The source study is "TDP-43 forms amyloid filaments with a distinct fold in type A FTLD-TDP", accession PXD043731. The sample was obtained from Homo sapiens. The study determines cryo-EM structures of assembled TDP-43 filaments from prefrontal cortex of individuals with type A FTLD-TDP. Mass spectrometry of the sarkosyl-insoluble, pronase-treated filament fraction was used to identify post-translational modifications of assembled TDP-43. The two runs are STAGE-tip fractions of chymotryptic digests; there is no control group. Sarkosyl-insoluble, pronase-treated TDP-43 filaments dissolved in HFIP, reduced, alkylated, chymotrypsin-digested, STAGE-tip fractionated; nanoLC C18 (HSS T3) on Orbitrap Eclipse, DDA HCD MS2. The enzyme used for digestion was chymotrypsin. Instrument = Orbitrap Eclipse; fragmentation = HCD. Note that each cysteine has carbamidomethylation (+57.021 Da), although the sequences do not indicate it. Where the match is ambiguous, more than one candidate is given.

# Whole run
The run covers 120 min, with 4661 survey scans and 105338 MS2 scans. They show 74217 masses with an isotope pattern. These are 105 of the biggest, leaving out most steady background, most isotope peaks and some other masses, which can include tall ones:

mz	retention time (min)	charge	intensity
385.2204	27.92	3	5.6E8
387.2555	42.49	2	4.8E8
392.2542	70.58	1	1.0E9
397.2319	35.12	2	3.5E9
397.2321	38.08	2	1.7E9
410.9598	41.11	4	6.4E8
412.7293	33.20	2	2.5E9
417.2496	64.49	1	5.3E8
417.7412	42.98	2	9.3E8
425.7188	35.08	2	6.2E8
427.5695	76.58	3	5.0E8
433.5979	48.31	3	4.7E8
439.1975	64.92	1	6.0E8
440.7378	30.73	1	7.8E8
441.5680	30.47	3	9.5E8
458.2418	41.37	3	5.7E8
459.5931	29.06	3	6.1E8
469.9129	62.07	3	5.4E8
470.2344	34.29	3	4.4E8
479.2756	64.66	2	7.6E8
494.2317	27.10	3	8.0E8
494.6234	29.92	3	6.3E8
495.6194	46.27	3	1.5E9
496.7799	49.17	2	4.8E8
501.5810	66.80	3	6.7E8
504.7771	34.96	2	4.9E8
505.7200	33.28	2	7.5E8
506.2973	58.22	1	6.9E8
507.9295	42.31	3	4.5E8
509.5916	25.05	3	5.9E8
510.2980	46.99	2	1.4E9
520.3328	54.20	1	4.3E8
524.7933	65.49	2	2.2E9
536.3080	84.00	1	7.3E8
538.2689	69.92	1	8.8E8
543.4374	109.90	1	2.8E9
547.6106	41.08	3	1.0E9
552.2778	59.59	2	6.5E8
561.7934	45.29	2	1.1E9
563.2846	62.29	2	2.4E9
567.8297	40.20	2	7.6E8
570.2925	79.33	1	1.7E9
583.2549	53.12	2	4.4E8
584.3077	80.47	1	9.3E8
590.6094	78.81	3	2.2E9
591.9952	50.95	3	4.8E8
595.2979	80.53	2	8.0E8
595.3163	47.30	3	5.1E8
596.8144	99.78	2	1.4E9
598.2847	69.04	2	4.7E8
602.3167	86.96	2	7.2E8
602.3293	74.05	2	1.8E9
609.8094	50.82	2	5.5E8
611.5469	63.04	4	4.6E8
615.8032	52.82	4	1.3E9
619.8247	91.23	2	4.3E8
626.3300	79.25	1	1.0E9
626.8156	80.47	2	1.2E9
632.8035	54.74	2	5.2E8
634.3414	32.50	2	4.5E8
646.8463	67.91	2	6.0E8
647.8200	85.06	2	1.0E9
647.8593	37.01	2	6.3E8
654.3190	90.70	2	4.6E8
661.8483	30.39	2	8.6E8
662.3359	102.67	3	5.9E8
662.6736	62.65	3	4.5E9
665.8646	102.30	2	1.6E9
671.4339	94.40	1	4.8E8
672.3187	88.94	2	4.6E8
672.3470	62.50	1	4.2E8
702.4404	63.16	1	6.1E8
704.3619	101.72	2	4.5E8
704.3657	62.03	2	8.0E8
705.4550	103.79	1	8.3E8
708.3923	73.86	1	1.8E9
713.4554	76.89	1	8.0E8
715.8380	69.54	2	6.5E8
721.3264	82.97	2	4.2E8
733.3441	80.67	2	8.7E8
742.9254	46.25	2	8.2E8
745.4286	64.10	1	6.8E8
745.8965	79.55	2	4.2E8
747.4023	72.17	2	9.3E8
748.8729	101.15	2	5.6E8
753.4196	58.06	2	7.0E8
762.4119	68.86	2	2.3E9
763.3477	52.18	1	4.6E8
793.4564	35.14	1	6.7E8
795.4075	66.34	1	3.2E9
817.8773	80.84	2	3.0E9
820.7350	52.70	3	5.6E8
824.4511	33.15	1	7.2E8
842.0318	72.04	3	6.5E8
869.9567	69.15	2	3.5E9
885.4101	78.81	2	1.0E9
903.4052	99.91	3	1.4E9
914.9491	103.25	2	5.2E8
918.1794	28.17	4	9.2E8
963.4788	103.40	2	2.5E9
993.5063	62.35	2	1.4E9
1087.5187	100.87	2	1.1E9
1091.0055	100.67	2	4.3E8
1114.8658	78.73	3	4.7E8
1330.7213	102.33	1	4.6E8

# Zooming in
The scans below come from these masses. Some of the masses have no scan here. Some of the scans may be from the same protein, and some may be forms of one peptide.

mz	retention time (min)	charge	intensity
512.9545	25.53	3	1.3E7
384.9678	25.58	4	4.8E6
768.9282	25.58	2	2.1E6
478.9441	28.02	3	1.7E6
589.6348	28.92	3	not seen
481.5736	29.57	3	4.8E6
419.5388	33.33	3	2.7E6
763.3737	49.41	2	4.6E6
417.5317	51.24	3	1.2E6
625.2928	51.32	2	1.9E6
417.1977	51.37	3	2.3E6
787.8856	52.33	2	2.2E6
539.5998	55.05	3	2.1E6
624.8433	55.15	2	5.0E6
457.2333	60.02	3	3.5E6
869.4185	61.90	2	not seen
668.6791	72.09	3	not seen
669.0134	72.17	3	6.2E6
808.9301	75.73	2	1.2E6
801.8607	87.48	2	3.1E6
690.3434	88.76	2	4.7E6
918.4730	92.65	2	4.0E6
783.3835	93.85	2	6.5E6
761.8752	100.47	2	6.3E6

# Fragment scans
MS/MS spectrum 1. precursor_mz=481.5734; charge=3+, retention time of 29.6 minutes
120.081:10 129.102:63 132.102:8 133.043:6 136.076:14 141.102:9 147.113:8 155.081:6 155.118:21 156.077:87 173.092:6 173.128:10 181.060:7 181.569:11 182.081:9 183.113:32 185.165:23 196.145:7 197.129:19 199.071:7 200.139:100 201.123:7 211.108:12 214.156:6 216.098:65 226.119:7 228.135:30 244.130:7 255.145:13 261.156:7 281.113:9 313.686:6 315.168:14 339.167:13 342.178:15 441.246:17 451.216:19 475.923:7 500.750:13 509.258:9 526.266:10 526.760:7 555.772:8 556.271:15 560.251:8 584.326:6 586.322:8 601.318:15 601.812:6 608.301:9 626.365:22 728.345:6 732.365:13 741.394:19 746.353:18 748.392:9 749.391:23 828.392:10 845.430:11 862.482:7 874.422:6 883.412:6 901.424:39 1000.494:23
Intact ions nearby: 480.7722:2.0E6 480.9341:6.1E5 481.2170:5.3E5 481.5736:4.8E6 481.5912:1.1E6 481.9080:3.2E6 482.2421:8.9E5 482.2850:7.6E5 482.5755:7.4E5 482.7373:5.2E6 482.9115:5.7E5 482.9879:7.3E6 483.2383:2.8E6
Ions assigned:
| m/z | ion |
|---|---|
| 156.077 | y1 +H |
| 255.145 | y2 +V |
| 342.178 | y3 +S |
| 441.246 | y4 +V |
| 626.365 | y6 +GK |
| 313.686 | y6²⁺ |
| 741.394 | y7 +D |
| 901.424 | y8 +C |
| 451.216 | y8²⁺ |
| 1000.494 | y9 +V |
| 500.750 | y9²⁺ |
| 608.301 | y11²⁺ +SQ |
| 228.135 | b2 +NL |
| 315.168 | b3 +S |
| 883.412 | y8-H2O |
| 555.772 | y10-H2O²⁺ |
| 556.271 | y10-NH3²⁺ |
| 211.108 | b2-NH3 |
| 200.139 | a2 |
| 173.128 | internal LS-CO |
| 183.113 | internal LS-H2O |
| 201.123 | internal LS |
| 216.098 | internal SQ |
| 133.043 | immonium C(cam) |
Sequences that fit:
  NLSQVCDGKVSVH (prob. 99%)

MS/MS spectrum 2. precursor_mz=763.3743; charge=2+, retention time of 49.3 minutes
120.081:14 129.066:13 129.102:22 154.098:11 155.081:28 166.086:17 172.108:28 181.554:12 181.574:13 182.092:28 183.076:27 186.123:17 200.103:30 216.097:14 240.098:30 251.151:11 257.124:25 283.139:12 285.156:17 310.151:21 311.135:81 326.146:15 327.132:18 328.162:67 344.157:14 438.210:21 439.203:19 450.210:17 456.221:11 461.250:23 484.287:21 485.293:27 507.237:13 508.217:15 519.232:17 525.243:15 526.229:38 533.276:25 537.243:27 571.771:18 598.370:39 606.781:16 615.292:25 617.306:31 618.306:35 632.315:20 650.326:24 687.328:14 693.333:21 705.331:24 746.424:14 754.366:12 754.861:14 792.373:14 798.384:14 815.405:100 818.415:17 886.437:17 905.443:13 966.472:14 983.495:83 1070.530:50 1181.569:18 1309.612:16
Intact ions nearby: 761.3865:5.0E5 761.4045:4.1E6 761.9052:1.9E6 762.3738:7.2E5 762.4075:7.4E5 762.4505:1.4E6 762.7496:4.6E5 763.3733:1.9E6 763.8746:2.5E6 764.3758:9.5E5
Ions assigned:
| m/z | ion |
|---|---|
| 166.086 | y1 +F |
| 617.306 | y5 |
| 815.405 | y7 +PT |
| 886.437 | y8 +A |
| 983.495 | y9 +P |
| 1070.530 | y10 +S |
| 200.103 | b2 +QA |
| 328.162 | b3 +Q |
| 456.221 | b4 +Q |
| 798.384 | y7-NH3 |
| 966.472 | y9-NH3 |
| 1181.569 | y11-NH3 |
| 1309.612 | y12-NH3 |
| 182.092 | b2-H2O |
| 183.076 | b2-NH3 |
| 310.151 | b3-H2O |
| 311.135 | b3-NH3 |
| 438.210 | b4-H2O |
| 525.243 | b5-H2O |
| 526.229 | b5-NH3 |
| 693.333 | b7-H2O |
| 571.771 | b11-H2O²⁺ |
| 615.292 | b12-H2O²⁺ |
| 172.108 | a2 |
| 754.366 | prec-H2O²⁺ |
| 754.861 | prec-NH3²⁺ |
| 216.097 | internal QS |
| 257.124 | internal QQ |
| 326.146 | internal QQS-H2O |
| 344.157 | internal QQS |
| 450.210 | internal PTHN |
| 537.243 | internal PTHNS |
| 650.326 | internal PTHNSL |
| 120.081 | immonium F |
Sequences that fit:
  QAQQSPAPTHNSLF (prob. 99%)

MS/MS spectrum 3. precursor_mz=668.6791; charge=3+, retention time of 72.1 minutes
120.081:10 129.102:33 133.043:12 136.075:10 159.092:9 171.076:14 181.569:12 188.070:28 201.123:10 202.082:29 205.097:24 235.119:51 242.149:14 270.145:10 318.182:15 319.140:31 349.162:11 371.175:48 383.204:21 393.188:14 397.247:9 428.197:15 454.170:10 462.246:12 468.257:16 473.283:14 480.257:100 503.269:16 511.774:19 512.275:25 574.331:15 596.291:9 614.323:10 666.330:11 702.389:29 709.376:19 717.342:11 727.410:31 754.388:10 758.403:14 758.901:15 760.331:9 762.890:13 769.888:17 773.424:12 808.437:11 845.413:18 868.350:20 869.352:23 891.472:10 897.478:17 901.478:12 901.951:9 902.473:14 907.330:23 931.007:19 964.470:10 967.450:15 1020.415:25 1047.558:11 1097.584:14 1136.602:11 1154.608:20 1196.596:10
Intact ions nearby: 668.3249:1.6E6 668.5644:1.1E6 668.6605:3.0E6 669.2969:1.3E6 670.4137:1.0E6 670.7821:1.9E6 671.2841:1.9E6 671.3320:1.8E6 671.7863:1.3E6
Ions assigned:
| m/z | ion |
|---|---|
| 383.204 | y3 +HNL |
| 480.257 | y4 +P |
| 666.330 | y6 +AD |
| 967.450 | y9 +DSV |
| 1196.596 | y11 +TK |
| 371.175 | b3 +CPL |
| 428.197 | b4 +G |
| 596.291 | b6 +PA |
| 709.376 | b7 +L |
| 808.437 | b8 +V |
| 762.890 | b15²⁺ |
| 462.246 | y4-H2O |
| 891.472 | b9-H2O |
| 133.043 | a1 |
| 349.162 | internal PHN |
Sequences that fit:
  CPLGPALVTKDSVADPHNL (prob. 99%)

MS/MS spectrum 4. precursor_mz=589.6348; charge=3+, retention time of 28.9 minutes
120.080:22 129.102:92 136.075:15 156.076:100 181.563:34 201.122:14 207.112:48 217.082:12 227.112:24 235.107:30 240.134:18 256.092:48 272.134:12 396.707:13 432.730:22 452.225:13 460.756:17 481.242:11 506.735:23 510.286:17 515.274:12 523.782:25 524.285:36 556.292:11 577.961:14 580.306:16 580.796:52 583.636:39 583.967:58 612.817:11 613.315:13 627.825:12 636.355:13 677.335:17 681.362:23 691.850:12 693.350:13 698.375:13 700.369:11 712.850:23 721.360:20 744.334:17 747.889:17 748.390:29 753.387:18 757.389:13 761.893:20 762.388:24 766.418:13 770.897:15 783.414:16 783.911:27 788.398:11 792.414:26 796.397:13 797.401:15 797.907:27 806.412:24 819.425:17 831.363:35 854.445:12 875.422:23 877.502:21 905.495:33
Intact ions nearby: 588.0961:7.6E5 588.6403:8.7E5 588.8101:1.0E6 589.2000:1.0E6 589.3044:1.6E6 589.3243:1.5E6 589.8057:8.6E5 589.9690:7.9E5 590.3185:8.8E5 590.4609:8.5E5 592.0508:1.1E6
Ions assigned:
| m/z | ion |
|---|---|
| 156.076 | y1 +H |
| 227.112 | y2 +A |
| 612.817 | y11²⁺ |
| 748.390 | y13²⁺ +RD |
| 272.134 | b2 +RD |
| 721.360 | b12²⁺ |
| 770.897 | b13²⁺ +V |
| 806.412 | b14²⁺ +A |
| 506.735 | b8-NH3²⁺ |
| 677.335 | b11-NH3²⁺ |
| 712.850 | b12-NH3²⁺ |
| 761.893 | b13-H2O²⁺ |
| 762.388 | b13-NH3²⁺ |
| 797.401 | b14-H2O²⁺ |
| 797.907 | b14-NH3²⁺ |
| 583.636 | prec-H2O³⁺ |
| 583.967 | prec-NH3³⁺ |
| 613.315 | y11²⁺ M+1 |
Sequences that fit:
  RDRDSQRDLVEAVAH (prob. 70%)
  anything else (prob. 30%)

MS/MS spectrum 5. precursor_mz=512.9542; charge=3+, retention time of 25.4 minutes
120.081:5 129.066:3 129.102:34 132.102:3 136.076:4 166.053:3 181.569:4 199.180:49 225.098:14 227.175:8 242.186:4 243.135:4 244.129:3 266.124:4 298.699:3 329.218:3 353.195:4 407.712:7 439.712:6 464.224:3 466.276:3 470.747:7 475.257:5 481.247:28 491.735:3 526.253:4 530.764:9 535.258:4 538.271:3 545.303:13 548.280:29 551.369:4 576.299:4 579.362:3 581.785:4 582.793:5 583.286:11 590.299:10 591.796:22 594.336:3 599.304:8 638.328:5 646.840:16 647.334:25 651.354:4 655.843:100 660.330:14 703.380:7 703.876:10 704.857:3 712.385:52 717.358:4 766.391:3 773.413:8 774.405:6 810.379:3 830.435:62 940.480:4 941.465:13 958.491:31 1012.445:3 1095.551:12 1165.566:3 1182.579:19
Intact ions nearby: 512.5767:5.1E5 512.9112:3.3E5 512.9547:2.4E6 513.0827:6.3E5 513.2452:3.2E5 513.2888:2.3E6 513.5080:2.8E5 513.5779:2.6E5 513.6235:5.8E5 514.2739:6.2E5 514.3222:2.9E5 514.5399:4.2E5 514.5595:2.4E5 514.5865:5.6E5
Ions assigned:
| m/z | ion |
|---|---|
| 132.102 | y1 +L |
| 545.303 | y4 +RQE |
| 660.330 | y5 +D |
| 773.413 | y6 +L |
| 830.435 | y7 +G |
| 958.491 | y8 +Q |
| 1095.551 | y9 +H |
| 548.280 | y9²⁺ |
| 1182.579 | y10 +S |
| 591.796 | y10²⁺ |
| 655.843 | y11²⁺ +K |
| 712.385 | y12²⁺ +I |
| 475.257 | y12³⁺ |
| 227.175 | b2 +II |
| 579.362 | b5 +KSH |
| 703.380 | b12²⁺ |
| 243.135 | y2-H2O |
| 940.480 | y8-H2O |
| 941.465 | y8-NH3 |
| 470.747 | y8-H2O²⁺ |
| 1165.566 | y10-NH3 |
| 582.793 | y10-H2O²⁺ |
| 583.286 | y10-NH3²⁺ |
| 646.840 | y11-H2O²⁺ |
| 647.334 | y11-NH3²⁺ |
| 703.876 | y12-NH3²⁺ |
| 199.180 | a2 |
| 551.369 | a5 |
| 225.098 | internal SH |
| 242.186 | internal IK |
| 266.124 | internal HQ |
| 329.218 | internal IKS |
| 353.195 | internal KSH |
| 466.276 | internal IKSH |
Sequences that fit:
  IIKSHQGLDRQEL (prob. 99%)

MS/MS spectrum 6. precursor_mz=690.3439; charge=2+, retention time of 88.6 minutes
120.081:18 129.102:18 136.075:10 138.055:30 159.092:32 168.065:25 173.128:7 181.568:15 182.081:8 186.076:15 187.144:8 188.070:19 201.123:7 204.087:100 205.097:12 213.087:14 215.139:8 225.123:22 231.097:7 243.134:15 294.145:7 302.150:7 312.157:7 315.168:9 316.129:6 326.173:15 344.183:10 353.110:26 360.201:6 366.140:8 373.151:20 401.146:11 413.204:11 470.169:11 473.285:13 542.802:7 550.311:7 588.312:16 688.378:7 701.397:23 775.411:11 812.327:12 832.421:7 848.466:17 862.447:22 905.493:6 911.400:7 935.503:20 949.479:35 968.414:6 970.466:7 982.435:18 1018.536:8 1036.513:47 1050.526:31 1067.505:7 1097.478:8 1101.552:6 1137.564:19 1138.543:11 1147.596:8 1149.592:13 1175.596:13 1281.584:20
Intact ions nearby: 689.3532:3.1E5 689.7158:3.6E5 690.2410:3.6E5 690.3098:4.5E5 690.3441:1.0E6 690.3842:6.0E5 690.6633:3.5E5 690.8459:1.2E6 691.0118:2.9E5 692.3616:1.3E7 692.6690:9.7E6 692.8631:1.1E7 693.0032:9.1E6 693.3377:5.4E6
Ions assigned:
| m/z | ion |
|---|---|
| 205.097 | y1 +W |
| 688.378 | y5 |
| 775.411 | y6 +S |
| 862.447 | y7 +S |
| 949.479 | y8 +S |
| 1036.513 | y9 +S |
| 1137.564 | y10 +T |
| 243.134 | b2 +(ac)-SL |
| 344.183 | b3 +T |
| 1175.596 | b11 |
| 316.129 | y2-H2O |
| 225.123 | b2-H2O |
| 326.173 | b3-H2O |
| 413.204 | b4-H2O |
| 215.139 | a2 |
| 1147.596 | a11 |
| 159.092 | immonium W |
Sequences that fit:
  (ac)-SLTSSSSVRVEW (prob. 99%)

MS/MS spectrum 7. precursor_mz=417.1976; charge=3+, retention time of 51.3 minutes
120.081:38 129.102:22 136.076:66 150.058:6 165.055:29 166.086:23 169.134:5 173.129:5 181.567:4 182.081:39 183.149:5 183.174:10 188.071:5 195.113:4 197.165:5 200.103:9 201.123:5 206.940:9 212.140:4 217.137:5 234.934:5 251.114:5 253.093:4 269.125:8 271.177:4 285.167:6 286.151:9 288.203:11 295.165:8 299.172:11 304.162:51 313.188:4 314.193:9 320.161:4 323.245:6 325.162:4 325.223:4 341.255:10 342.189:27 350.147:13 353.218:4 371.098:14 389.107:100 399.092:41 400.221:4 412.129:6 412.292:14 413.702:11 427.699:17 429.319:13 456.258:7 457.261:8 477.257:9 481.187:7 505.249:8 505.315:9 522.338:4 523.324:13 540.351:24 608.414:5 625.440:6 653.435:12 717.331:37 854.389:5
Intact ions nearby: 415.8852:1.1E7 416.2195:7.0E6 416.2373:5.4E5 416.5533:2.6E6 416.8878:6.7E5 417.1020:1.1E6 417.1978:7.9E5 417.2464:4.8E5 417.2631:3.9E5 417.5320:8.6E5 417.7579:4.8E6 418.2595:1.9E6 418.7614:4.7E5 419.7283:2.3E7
Ions assigned:
| m/z | ion |
|---|---|
| 166.086 | y1 +F |
| 285.167 | b2 +RQ |
| 342.189 | b3 +G |
| 505.249 | b4 +Y |
| 717.331 | b6 +PD |
| 854.389 | b7 +H |
| 427.699 | b7²⁺ |
| 325.162 | b3-NH3 |
| 314.193 | a3 |
| 477.257 | a4 |
| 350.147 | internal PDH |
| 481.187 | internal PDHM |
| 120.081 | immonium F |
| 136.076 | immonium Y |
Sequences that fit:
  RQGYPDHMVF (prob. 95%)

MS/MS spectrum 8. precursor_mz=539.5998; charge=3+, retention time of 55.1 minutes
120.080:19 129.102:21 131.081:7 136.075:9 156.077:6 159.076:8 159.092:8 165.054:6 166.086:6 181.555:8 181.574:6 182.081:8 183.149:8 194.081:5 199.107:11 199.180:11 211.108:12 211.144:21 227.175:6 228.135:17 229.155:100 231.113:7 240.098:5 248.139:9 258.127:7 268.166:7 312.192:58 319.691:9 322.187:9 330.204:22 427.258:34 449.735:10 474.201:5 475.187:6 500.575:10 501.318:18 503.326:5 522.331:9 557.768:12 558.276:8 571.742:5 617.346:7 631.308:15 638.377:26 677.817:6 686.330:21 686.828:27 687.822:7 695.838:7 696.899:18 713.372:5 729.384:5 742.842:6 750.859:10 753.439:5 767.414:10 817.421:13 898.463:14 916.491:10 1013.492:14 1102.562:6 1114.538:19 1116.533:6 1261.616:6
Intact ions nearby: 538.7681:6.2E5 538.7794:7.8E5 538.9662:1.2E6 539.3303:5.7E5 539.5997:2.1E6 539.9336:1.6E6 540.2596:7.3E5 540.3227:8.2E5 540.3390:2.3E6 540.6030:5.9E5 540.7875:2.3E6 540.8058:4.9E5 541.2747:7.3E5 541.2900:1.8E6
Ions assigned:
| m/z | ion |
|---|---|
| 501.318 | y4 |
| 638.377 | y5 +H |
| 319.691 | y5²⁺ |
| 767.414 | y6 +E |
| 898.463 | y7 +M |
| 449.735 | y7²⁺ |
| 1013.492 | y8 +D |
| 1114.538 | y9 +T |
| 557.768 | y9²⁺ |
| 1261.616 | y10 +F |
| 631.308 | y10²⁺ |
| 228.135 | b2 +VQ |
| 686.330 | y11-H2O²⁺ |
| 686.828 | y11-NH3²⁺ |
| 750.859 | y12-NH3²⁺ |
| 211.108 | b2-NH3 |
| 120.080 | immonium F |
Sequences that fit:
  VQQFTDMEHNRVL (prob. 99%)

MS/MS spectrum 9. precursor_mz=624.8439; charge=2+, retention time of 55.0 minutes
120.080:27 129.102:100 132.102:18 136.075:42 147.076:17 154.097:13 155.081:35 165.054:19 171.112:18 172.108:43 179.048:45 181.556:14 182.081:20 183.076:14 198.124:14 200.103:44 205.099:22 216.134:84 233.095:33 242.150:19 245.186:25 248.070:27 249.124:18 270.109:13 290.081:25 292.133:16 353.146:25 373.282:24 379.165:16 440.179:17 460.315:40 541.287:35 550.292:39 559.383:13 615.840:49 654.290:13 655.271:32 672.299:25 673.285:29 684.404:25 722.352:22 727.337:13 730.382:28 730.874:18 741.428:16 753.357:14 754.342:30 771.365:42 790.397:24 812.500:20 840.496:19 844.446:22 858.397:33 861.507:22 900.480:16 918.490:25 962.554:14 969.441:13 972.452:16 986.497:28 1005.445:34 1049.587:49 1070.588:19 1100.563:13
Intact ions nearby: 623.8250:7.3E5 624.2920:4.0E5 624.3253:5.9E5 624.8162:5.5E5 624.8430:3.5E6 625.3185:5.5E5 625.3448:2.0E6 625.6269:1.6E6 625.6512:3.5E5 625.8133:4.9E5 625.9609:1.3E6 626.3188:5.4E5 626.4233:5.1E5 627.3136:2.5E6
Ions assigned:
| m/z | ion |
|---|---|
| 132.102 | y1 +L |
| 245.186 | y2 +L |
| 373.282 | y3 +K |
| 460.315 | y4 +S |
| 559.383 | y5 +V |
| 861.507 | y8 +SNT |
| 962.554 | y9 +T |
| 1049.587 | y10 +S |
| 200.103 | b2 +QA |
| 183.076 | b2-NH3 |
| 270.109 | b3-NH3 |
| 672.299 | b7-H2O |
| 673.285 | b7-NH3 |
| 771.365 | b8-H2O |
| 858.397 | b9-H2O |
| 986.497 | b10-H2O |
| 1100.563 | b11-NH3 |
| 550.292 | b11-H2O²⁺ |
| 172.108 | a2 |
| 615.840 | prec-H2O²⁺ |
Sequences that fit:
  QASTSNTVSKLL (prob. 99%)

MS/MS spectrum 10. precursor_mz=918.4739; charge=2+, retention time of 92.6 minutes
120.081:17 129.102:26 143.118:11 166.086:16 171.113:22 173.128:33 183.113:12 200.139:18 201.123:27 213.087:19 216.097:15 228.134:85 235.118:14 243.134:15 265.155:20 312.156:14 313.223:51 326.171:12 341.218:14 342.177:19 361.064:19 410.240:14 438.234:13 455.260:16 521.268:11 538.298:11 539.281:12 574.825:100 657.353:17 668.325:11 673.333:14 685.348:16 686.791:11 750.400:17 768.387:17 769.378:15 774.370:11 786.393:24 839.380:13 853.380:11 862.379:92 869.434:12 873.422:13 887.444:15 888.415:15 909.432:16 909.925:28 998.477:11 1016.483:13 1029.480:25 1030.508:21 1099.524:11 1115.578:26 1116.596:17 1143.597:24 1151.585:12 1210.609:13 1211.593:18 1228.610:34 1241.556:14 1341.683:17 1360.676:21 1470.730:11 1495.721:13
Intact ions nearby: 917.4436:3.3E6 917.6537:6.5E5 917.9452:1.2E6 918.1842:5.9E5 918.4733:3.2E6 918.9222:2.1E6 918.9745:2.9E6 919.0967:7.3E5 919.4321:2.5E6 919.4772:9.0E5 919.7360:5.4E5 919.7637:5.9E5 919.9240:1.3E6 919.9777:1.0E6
Ions assigned:
| m/z | ion |
|---|---|
| 166.086 | y1 +F |
| 265.155 | y2 +V |
| 1151.585 | y10 |
| 1495.721 | y13 +NTE |
| 171.113 | b2 +IG |
| 228.134 | b3 +G |
| 341.218 | b4 +L |
| 455.260 | b5 +N |
| 685.348 | b7 +TE |
| 786.393 | b8 +T |
| 1029.480 | b10 +NE |
| 1228.610 | b12 +KA |
| 1341.683 | b13 +L |
| 1470.730 | b14 +E |
| 438.234 | b5-NH3 |
| 538.298 | b6-H2O |
| 539.281 | b6-NH3 |
| 668.325 | b7-NH3 |
| 768.387 | b8-H2O |
| 769.378 | b8-NH3 |
| 1210.609 | b12-H2O |
| 1211.593 | b12-NH3 |
| 143.118 | a2 |
| 200.139 | a3 |
| 313.223 | a4 |
| 657.353 | a7 |
| 342.177 | internal GGLN |
| 120.081 | immonium F |
Sequences that fit:
  IGGLNTETNEKALETVF (prob. 99%)

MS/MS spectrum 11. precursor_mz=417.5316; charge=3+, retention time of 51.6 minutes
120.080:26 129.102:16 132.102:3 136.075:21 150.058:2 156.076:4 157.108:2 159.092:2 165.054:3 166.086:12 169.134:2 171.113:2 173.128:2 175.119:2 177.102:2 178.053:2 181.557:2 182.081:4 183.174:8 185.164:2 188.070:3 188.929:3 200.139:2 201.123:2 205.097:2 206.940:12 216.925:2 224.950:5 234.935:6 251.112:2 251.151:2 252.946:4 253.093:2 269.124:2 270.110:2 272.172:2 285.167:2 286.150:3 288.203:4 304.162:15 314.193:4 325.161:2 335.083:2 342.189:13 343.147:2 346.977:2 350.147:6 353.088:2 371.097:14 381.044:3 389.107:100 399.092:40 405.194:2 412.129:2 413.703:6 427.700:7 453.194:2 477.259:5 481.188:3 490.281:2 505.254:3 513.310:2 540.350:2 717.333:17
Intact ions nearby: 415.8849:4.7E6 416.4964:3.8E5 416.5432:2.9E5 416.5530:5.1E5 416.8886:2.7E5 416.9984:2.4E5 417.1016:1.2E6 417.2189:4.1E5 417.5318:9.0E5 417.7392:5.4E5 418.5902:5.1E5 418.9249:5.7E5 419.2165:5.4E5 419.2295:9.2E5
Ions assigned:
| m/z | ion |
|---|---|
| 166.086 | y1 +F |
| 285.167 | b2 +RQ |
| 342.189 | b3 +G |
| 505.254 | b4 +Y |
| 717.333 | b6 +PD |
| 427.700 | b7²⁺ +H |
| 325.161 | b3-NH3 |
| 314.193 | a3 |
| 477.259 | a4 |
| 350.147 | internal PDH |
| 481.188 | internal PDHM |
| 120.080 | immonium F |
| 136.075 | immonium Y |
Sequences that fit:
  RQGYPDHMVF isolated at M+1 (prob. 99%)

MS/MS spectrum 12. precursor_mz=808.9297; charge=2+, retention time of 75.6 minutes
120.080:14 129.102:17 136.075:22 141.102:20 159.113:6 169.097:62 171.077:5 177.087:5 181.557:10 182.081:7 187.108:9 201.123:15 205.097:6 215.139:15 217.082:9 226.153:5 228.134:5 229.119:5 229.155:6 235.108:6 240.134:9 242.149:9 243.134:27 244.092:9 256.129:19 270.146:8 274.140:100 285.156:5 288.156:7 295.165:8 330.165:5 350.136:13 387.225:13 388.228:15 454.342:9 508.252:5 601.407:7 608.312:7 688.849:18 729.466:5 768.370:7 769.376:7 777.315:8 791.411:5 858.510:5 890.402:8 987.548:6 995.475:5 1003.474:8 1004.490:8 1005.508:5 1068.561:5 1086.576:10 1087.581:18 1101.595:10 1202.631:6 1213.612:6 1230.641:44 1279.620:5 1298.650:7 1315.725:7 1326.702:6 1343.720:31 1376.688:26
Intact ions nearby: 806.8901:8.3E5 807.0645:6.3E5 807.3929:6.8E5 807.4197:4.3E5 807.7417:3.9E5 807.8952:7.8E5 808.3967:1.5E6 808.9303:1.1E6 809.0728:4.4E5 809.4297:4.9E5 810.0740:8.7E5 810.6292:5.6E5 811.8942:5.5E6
Ions assigned:
| m/z | ion |
|---|---|
| 177.087 | y2 +AS |
| 274.140 | y3 +P |
| 387.225 | y4 +I |
| 454.342 | b4 |
| 601.407 | b5 +F |
| 729.466 | b6 +Q |
| 858.510 | b7 +E |
| 987.548 | b8 +E |
| 1101.595 | b9 +N |
| 1230.641 | b10 +E |
| 1343.720 | b11 +I |
| 256.129 | y3-H2O |
| 1213.612 | b10-NH3 |
| 1326.702 | b11-NH3 |
| 1315.725 | a11 |
| 120.080 | immonium F |
Sequences that fit:
  KVLIFQEENEIPAS (prob. 99%)

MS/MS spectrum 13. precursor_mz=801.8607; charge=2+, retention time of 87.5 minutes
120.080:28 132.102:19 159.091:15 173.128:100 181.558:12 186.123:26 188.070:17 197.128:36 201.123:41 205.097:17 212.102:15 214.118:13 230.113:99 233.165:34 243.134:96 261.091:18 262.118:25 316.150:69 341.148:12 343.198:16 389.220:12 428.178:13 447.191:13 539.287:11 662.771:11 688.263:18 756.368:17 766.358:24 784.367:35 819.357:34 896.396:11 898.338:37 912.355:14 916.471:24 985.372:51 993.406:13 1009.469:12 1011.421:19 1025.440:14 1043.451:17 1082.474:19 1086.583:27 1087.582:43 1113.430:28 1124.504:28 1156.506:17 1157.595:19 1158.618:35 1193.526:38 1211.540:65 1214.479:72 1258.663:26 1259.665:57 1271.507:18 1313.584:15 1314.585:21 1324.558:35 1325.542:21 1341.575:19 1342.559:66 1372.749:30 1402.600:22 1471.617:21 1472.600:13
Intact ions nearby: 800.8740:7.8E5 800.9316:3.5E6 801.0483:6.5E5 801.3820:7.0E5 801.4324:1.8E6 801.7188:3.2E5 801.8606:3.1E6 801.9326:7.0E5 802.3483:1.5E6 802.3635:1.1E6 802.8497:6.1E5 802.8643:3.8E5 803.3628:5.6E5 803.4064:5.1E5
Ions assigned:
| m/z | ion |
|---|---|
| 132.102 | y1 +L |
| 819.357 | y7 |
| 1043.451 | y9 +SH |
| 1402.600 | y12 +DML |
| 201.123 | b2 +SL |
| 316.150 | b3 +D |
| 447.191 | b4 +M |
| 784.367 | b7 +LSH |
| 1009.469 | b9 +PQ |
| 1124.504 | b10 +D |
| 1211.540 | b11 +S |
| 1471.617 | b13 +ME |
| 243.134 | y2-H2O |
| 1025.440 | y9-H2O |
| 766.358 | b7-H2O |
| 1193.526 | b11-H2O |
| 1324.558 | b12-H2O |
| 1325.542 | b12-NH3 |
| 173.128 | a2 |
| 756.368 | a7 |
| 261.091 | internal ME |
| 341.148 | internal PQD |
| 428.178 | internal PQDS |
| 688.263 | internal PQDSME |
Sequences that fit:
  SLDMLSHPQDSMEL (prob. 99%)

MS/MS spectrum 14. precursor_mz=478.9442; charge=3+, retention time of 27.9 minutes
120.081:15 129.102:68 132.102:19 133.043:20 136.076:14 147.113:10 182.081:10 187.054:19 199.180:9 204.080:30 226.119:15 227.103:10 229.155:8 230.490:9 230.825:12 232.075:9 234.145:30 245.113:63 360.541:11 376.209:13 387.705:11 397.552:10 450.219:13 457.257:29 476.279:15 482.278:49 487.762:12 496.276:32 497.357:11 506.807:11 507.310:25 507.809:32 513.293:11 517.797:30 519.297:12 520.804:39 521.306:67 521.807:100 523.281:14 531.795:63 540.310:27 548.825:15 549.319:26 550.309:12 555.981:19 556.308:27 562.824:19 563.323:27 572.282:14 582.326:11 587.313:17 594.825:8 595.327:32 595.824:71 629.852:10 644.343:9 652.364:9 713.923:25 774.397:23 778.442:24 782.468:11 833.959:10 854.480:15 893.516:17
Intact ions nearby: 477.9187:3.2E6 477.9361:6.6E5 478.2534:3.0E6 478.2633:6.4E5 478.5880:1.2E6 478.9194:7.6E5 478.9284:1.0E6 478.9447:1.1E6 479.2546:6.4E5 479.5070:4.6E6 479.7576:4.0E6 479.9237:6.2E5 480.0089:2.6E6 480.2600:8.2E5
Ions assigned:
| m/z | ion |
|---|---|
| 132.102 | y1 +L |
| 497.357 | b4 |
| 854.480 | b7 +ENN |
| 496.276 | b8²⁺ +H |
| 531.795 | b9²⁺ +A |
| 595.824 | b10²⁺ +Q |
| 652.364 | b11²⁺ +L |
| 595.327 | y10-H2O²⁺ |
| 487.762 | b8-NH3²⁺ |
| 523.281 | b9-NH3²⁺ |
| 587.313 | b10-NH3²⁺ |
Sequences that fit:
  VKRLENNHAQLL (prob. 99%)

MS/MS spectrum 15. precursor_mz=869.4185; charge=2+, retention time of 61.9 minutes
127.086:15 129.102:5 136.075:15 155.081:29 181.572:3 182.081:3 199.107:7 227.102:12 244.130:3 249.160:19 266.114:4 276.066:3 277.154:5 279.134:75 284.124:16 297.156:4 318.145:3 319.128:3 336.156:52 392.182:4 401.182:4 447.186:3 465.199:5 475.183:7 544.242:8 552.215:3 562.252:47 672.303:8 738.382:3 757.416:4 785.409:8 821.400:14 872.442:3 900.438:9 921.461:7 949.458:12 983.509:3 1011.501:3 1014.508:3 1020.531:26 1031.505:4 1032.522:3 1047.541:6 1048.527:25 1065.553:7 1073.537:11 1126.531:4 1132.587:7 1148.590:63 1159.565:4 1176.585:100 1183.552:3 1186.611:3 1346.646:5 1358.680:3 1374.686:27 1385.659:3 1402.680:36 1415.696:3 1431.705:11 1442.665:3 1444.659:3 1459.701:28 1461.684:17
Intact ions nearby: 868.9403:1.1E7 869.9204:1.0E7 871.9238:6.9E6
Ions assigned:
| m/z | ion |
|---|---|
| 182.081 | y1 +Y |
| 279.134 | y2 +P |
| 336.156 | y3 +G |
| 465.199 | y4 +E |
| 562.252 | y5 +P |
| 1073.537 | y9 |
| 1186.611 | y10 +I |
| 1346.646 | y11 +C |
| 1461.684 | y12 +D |
| 277.154 | b2 +YI |
| 392.182 | b3 +D |
| 552.215 | b4 +C |
| 821.400 | b6 +IR |
| 949.458 | b7 +Q |
| 1048.527 | b8 +V |
| 1176.585 | b9 +Q |
| 1402.680 | b11 +PE |
| 1459.701 | b12 +G |
| 318.145 | y3-H2O |
| 447.186 | y4-H2O |
| 544.242 | y5-H2O |
| 672.303 | y6-H2O |
| 1444.659 | y12-NH3 |
| 1031.505 | b8-NH3 |
| 1159.565 | b9-NH3 |
| 1385.659 | b11-NH3 |
| 1442.665 | b12-NH3 |
| 249.160 | a2 |
| 921.461 | a7 |
| 1020.531 | a8 |
| 1148.590 | a9 |
| 1374.686 | a11 |
| 1431.705 | a12 |
| 127.086 | internal GP-CO |
| 155.081 | internal GP |
| 199.107 | internal PE-CO |
| 227.102 | internal PE |
| 266.114 | internal PEG-H2O |
| 276.066 | internal DC |
| 284.124 | internal PEG |
| 136.075 | immonium Y |
Sequences that fit:
  YIDCIRQVQPEGPY (prob. 99%)

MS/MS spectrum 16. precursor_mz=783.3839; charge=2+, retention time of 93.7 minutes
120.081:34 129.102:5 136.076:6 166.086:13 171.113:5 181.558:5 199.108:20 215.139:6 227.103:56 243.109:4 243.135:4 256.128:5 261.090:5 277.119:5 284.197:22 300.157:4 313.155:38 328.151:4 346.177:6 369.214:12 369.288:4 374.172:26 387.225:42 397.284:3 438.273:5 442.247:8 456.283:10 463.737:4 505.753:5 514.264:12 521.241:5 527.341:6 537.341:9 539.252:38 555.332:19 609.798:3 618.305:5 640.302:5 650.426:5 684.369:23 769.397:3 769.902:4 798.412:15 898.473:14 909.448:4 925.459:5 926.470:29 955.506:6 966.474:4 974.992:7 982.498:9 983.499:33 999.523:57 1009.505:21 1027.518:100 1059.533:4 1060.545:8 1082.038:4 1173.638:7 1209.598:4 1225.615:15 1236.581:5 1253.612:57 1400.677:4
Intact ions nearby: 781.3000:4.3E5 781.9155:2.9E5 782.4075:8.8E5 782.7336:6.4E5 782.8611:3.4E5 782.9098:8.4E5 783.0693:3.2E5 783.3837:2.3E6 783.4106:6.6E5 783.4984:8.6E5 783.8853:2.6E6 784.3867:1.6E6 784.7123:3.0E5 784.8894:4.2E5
Ions assigned:
| m/z | ion |
|---|---|
| 166.086 | y1 +F |
| 313.155 | y2 +F |
| 539.252 | y4 +PE |
| 640.302 | y5 +T |
| 442.247 | b4 |
| 555.332 | b5 +L |
| 684.369 | b6 +E |
| 798.412 | b7 +N |
| 926.470 | b8 +Q |
| 463.737 | b8²⁺ |
| 1027.518 | b9 +T |
| 514.264 | b9²⁺ |
| 1253.612 | b11 +PE |
| 1400.677 | b12 +F |
| 521.241 | y4-H2O |
| 909.448 | b8-NH3 |
| 1009.505 | b9-H2O |
| 505.753 | b9-NH3²⁺ |
| 1236.581 | b11-NH3 |
| 618.305 | b11-H2O²⁺ |
| 898.473 | a8 |
| 999.523 | a9 |
| 1225.615 | a11 |
| 171.113 | internal GL |
| 199.108 | internal TP |
| 215.139 | internal LE-CO |
| 227.103 | internal PE |
| 243.109 | internal NQ |
| 243.135 | internal LE |
| 277.119 | internal EF |
| 284.197 | internal GLL |
| 328.151 | internal TPE |
| 374.172 | internal PEF |
| 120.081 | immonium F |
Sequences that fit:
  RDGLLENQTPEFF (prob. 99%)

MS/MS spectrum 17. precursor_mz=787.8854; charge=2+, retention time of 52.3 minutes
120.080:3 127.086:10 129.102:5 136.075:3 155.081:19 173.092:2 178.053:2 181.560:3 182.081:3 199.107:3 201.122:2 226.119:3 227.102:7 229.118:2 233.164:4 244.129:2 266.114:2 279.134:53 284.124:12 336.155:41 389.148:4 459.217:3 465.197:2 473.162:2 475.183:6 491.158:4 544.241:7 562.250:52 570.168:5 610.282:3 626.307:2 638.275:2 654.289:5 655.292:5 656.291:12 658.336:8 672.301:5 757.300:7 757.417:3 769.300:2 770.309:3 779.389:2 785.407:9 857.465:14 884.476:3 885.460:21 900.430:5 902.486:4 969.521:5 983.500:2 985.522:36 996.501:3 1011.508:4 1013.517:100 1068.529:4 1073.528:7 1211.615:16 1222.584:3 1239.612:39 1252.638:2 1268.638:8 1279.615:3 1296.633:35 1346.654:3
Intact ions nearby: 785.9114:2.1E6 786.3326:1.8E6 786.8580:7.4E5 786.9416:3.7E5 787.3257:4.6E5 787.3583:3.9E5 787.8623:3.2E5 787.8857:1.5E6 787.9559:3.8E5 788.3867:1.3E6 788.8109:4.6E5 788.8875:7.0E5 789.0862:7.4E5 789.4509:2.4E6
Relative to scan 15, this peptide measures about 163.07 Da lighter. Recurring here: scan 15's y1, y2, y3, y4, y5, y9 and y11. Shifted by that mass: scan 15's b3 to 229.118 (b2 here), b4 to 389.148 (b3 here), b6 to 658.336 (b5 here), b8 to 885.460 (b7 here), b9 to 1013.517 (b8 here).
Ions assigned:
| m/z | ion |
|---|---|
| 182.081 | y1 +Y |
| 279.134 | y2 +P |
| 336.155 | y3 +G |
| 465.197 | y4 +E |
| 562.250 | y5 +P |
| 1073.528 | y9 |
| 1346.654 | y11 +CI |
| 229.118 | b2 +ID |
| 389.148 | b3 +C |
| 658.336 | b5 +IR |
| 885.460 | b7 +QV |
| 1013.517 | b8 +Q |
| 1239.612 | b10 +PE |
| 1296.633 | b11 +G |
| 544.241 | y5-H2O |
| 672.301 | y6-H2O |
| 1222.584 | b10-NH3 |
| 1279.615 | b11-NH3 |
| 201.122 | a2 |
| 857.465 | a7 |
| 985.522 | a8 |
| 1211.615 | a10 |
| 1268.638 | a11 |
| 127.086 | internal GP-CO |
| 155.081 | internal GP |
| 199.107 | internal PE-CO |
| 226.119 | internal QP |
| 227.102 | internal PE |
| 266.114 | internal PEG-H2O |
| 284.124 | internal PEG |
| 136.075 | immonium Y |
Sequences that fit:
  IDCIRQVQPEGPY (prob. 99%)

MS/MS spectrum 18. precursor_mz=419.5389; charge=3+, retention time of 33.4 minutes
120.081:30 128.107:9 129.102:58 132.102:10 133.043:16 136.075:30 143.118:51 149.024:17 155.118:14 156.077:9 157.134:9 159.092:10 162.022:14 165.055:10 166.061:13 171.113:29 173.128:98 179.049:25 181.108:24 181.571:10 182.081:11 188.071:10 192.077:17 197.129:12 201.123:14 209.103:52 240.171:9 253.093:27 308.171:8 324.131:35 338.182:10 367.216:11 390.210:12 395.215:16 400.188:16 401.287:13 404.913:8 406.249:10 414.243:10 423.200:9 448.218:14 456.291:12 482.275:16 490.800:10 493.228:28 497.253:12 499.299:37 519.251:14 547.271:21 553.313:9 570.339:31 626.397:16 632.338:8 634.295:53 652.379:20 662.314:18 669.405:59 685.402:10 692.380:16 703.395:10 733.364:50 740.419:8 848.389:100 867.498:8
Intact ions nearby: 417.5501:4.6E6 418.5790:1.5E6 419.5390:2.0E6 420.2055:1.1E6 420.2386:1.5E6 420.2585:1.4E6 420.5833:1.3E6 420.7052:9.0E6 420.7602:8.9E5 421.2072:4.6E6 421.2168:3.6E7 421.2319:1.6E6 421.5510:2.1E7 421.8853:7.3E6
Ions assigned:
| m/z | ion |
|---|---|
| 634.295 | y5 |
| 733.364 | y6 +V |
| 848.389 | y7 +D |
| 493.228 | y8²⁺ +H |
| 201.123 | b2 +TV |
| 173.128 | a2 |
| 308.171 | internal VAH |
| 324.131 | internal AHD |
| 414.243 | internal VSAR |
| 423.200 | internal VAHD |
| 159.092 | immonium W |
Sequences that fit:
  TVAHDVSARDW (prob. 99%)

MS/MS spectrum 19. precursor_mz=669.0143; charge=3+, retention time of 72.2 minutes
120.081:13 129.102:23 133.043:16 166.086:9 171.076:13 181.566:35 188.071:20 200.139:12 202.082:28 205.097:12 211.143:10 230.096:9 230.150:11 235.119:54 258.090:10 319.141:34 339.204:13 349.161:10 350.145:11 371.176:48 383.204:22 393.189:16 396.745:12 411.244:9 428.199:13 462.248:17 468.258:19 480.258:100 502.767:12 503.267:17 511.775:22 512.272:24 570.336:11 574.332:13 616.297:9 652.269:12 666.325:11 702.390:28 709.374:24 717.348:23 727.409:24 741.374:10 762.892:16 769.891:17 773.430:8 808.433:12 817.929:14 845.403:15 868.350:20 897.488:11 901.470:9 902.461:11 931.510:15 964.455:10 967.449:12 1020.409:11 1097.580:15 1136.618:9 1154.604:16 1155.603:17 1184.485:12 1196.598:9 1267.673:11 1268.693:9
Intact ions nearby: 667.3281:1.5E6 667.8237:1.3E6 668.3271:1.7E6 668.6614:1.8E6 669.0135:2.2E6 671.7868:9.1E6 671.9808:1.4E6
Ions assigned:
| m/z | ion |
|---|---|
| 383.204 | y3 +HNL |
| 480.258 | y4 +P |
| 666.325 | y6 +AD |
| 967.449 | y9 +DSV |
| 1196.598 | y11 +TK |
| 258.090 | b2 +CP |
| 371.176 | b3 +L |
| 428.199 | b4 +G |
| 709.374 | b7 +PAL |
| 808.433 | b8 +V |
| 762.892 | b15²⁺ |
| 462.248 | y4-H2O |
| 133.043 | a1 |
| 230.096 | a2 |
| 339.204 | internal LGPA |
| 349.161 | internal PHN |
| 350.145 | internal DPH |
Sequences that fit:
  CPLGPALVTKDSVADPHNL isolated at M+1 (prob. 99%)

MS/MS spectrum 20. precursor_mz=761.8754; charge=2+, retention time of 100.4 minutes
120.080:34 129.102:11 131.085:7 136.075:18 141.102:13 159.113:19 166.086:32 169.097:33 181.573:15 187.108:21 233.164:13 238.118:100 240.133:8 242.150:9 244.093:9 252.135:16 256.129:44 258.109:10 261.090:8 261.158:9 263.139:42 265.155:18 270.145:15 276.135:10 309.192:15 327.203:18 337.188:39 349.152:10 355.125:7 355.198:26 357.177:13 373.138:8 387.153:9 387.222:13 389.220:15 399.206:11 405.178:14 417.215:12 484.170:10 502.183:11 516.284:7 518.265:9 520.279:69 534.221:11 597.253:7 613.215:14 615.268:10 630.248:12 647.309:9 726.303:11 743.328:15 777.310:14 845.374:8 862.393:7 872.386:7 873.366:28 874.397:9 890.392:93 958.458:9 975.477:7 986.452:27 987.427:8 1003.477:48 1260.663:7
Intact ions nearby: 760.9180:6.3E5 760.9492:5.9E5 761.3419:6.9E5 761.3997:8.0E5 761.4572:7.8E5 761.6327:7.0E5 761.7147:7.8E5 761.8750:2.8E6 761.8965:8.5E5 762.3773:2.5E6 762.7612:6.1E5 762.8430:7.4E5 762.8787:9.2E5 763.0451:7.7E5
Ions assigned:
| m/z | ion |
|---|---|
| 166.086 | y1 +F |
| 265.155 | y2 +V |
| 520.279 | y5 +PAS |
| 261.158 | b2 +IF |
| 389.220 | b3 +Q |
| 518.265 | b4 +E |
| 647.309 | b5 +E |
| 890.392 | b7 +NE |
| 1003.477 | b8 +I |
| 743.328 | b6-H2O |
| 872.386 | b7-H2O |
| 873.366 | b7-NH3 |
| 986.452 | b8-NH3 |
| 233.164 | a2 |
| 862.393 | a7 |
| 975.477 | a8 |
| 238.118 | internal PAS-H2O |
| 256.129 | internal PAS |
| 355.125 | internal EEN-H2O |
| 355.198 | internal PASV |
| 357.177 | internal NEI |
| 373.138 | internal EEN |
| 387.153 | internal QEE |
| 405.178 | internal FQE |
| 502.183 | internal EENE |
| 534.221 | internal FQEE |
| 120.080 | immonium F |
Sequences that fit:
  IFQEENEIPASVF (prob. 99%)

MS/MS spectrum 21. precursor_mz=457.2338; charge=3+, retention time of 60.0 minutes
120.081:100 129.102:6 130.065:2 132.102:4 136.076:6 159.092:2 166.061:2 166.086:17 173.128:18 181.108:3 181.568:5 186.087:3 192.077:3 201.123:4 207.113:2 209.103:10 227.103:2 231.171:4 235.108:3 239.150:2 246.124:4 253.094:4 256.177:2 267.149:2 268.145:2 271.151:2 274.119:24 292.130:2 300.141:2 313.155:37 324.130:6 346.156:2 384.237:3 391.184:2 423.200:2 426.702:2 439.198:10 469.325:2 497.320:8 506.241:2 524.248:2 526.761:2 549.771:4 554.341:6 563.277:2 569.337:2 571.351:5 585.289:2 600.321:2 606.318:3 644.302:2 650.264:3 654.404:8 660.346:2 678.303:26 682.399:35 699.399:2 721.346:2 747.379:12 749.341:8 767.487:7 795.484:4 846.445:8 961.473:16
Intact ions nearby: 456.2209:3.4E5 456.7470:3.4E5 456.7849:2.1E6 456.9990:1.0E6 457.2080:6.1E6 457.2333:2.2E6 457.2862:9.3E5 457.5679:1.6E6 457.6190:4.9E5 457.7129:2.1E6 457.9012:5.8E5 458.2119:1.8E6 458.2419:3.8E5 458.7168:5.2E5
Relative to scan 18, this peptide measures about 113.08 Da heavier. The peaks in common include scan 18's b2. Moved by the same mass, divided by the ion's charge: that scan's y5 to 747.379 (y6 here), y6 to 846.445 (y7 here), y7 to 961.473 (y8 here), y8²⁺ to 549.771 (y9²⁺ here).
Ions assigned:
| m/z | ion |
|---|---|
| 132.102 | y1 +L |
| 660.346 | y5 |
| 747.379 | y6 +S |
| 846.445 | y7 +V |
| 961.473 | y8 +D |
| 549.771 | y9²⁺ +H |
| 585.289 | y10²⁺ +A |
| 201.123 | b2 +TV |
| 524.248 | b5 +AHD |
| 526.761 | b10²⁺ |
| 506.241 | b5-H2O |
| 173.128 | a2 |
| 159.092 | immonium W |
Sequences that fit:
  TVAHDVSARDWL (prob. 99%)

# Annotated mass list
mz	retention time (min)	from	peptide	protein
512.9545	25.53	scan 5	IIKSHQGLDRQEL	FASN
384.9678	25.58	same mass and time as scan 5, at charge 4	IIKSHQGLDRQEL	FASN
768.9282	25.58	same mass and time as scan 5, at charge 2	IIKSHQGLDRQEL	FASN
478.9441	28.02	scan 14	VKRLENNHAQLL	CAVIN2
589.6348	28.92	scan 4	RDRDSQRDLVEAVAH (uncertain)	FASN, if the peptide is right
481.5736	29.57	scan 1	NLSQVCDGKVSVH	FASN
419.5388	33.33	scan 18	TVAHDVSARDW	FAHD2B (or a close relative)
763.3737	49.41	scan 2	QAQQSPAPTHNSLF	FASN
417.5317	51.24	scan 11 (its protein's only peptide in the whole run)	RQGYPDHMVF isolated at M+1	MYO18A (rests on one peptide)
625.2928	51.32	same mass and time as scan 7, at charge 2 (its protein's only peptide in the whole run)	RQGYPDHMVF	MYO18A (rests on one peptide)
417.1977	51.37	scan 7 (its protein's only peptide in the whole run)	RQGYPDHMVF	MYO18A (rests on one peptide)
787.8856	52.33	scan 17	IDCIRQVQPEGPY	FASN
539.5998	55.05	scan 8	VQQFTDMEHNRVL	FASN
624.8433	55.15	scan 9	QASTSNTVSKLL	CAVIN2
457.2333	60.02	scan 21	TVAHDVSARDWL	FAHD2B
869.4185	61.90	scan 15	YIDCIRQVQPEGPY	FASN
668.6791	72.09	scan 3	CPLGPALVTKDSVADPHNL	FAHD2B (or a close relative)
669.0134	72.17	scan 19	CPLGPALVTKDSVADPHNL isolated at M+1	FAHD2B (or a close relative)
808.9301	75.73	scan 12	KVLIFQEENEIPAS	CAVIN2
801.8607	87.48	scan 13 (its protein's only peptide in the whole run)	SLDMLSHPQDSMEL	DYNC1I2 (rests on one peptide)
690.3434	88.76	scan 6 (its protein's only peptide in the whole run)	(ac)-SLTSSSSVRVEW	CISD1 (rests on one peptide)
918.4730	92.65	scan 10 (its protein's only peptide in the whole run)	IGGLNTETNEKALETVF	RBMXL1 (rests on one peptide)
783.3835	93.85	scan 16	RDGLLENQTPEFF	FASN
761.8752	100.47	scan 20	IFQEENEIPASVF	CAVIN2

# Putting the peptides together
- Scans 1, 2, 5, 8, 15, 16 and 17: 7 peptides of Fatty acid synthase (FASN, P49327). These scans cover residues 1976-1988, 2289-2302, 2322-2335, 2372-2384, 2404-2416 and 2463-2475 of its 2511 residues. Scan 4 may belong here too.
- Scans 3, 18, 19 and 21: 3 peptides of Oxaloacetate tautomerase FAHD2B, mitochondrial (FAHD2B, Q6P2I3). These scans cover residues 186-197 and 215-233 of its 314 residues. 2 of the peptides could also come from a close relative.
- Scans 9, 12, 14 and 20: 4 peptides of Caveolae-associated protein 2 (CAVIN2, O95810). These scans cover residues 104-115, 139-150 and 156-171 of its 425 residues.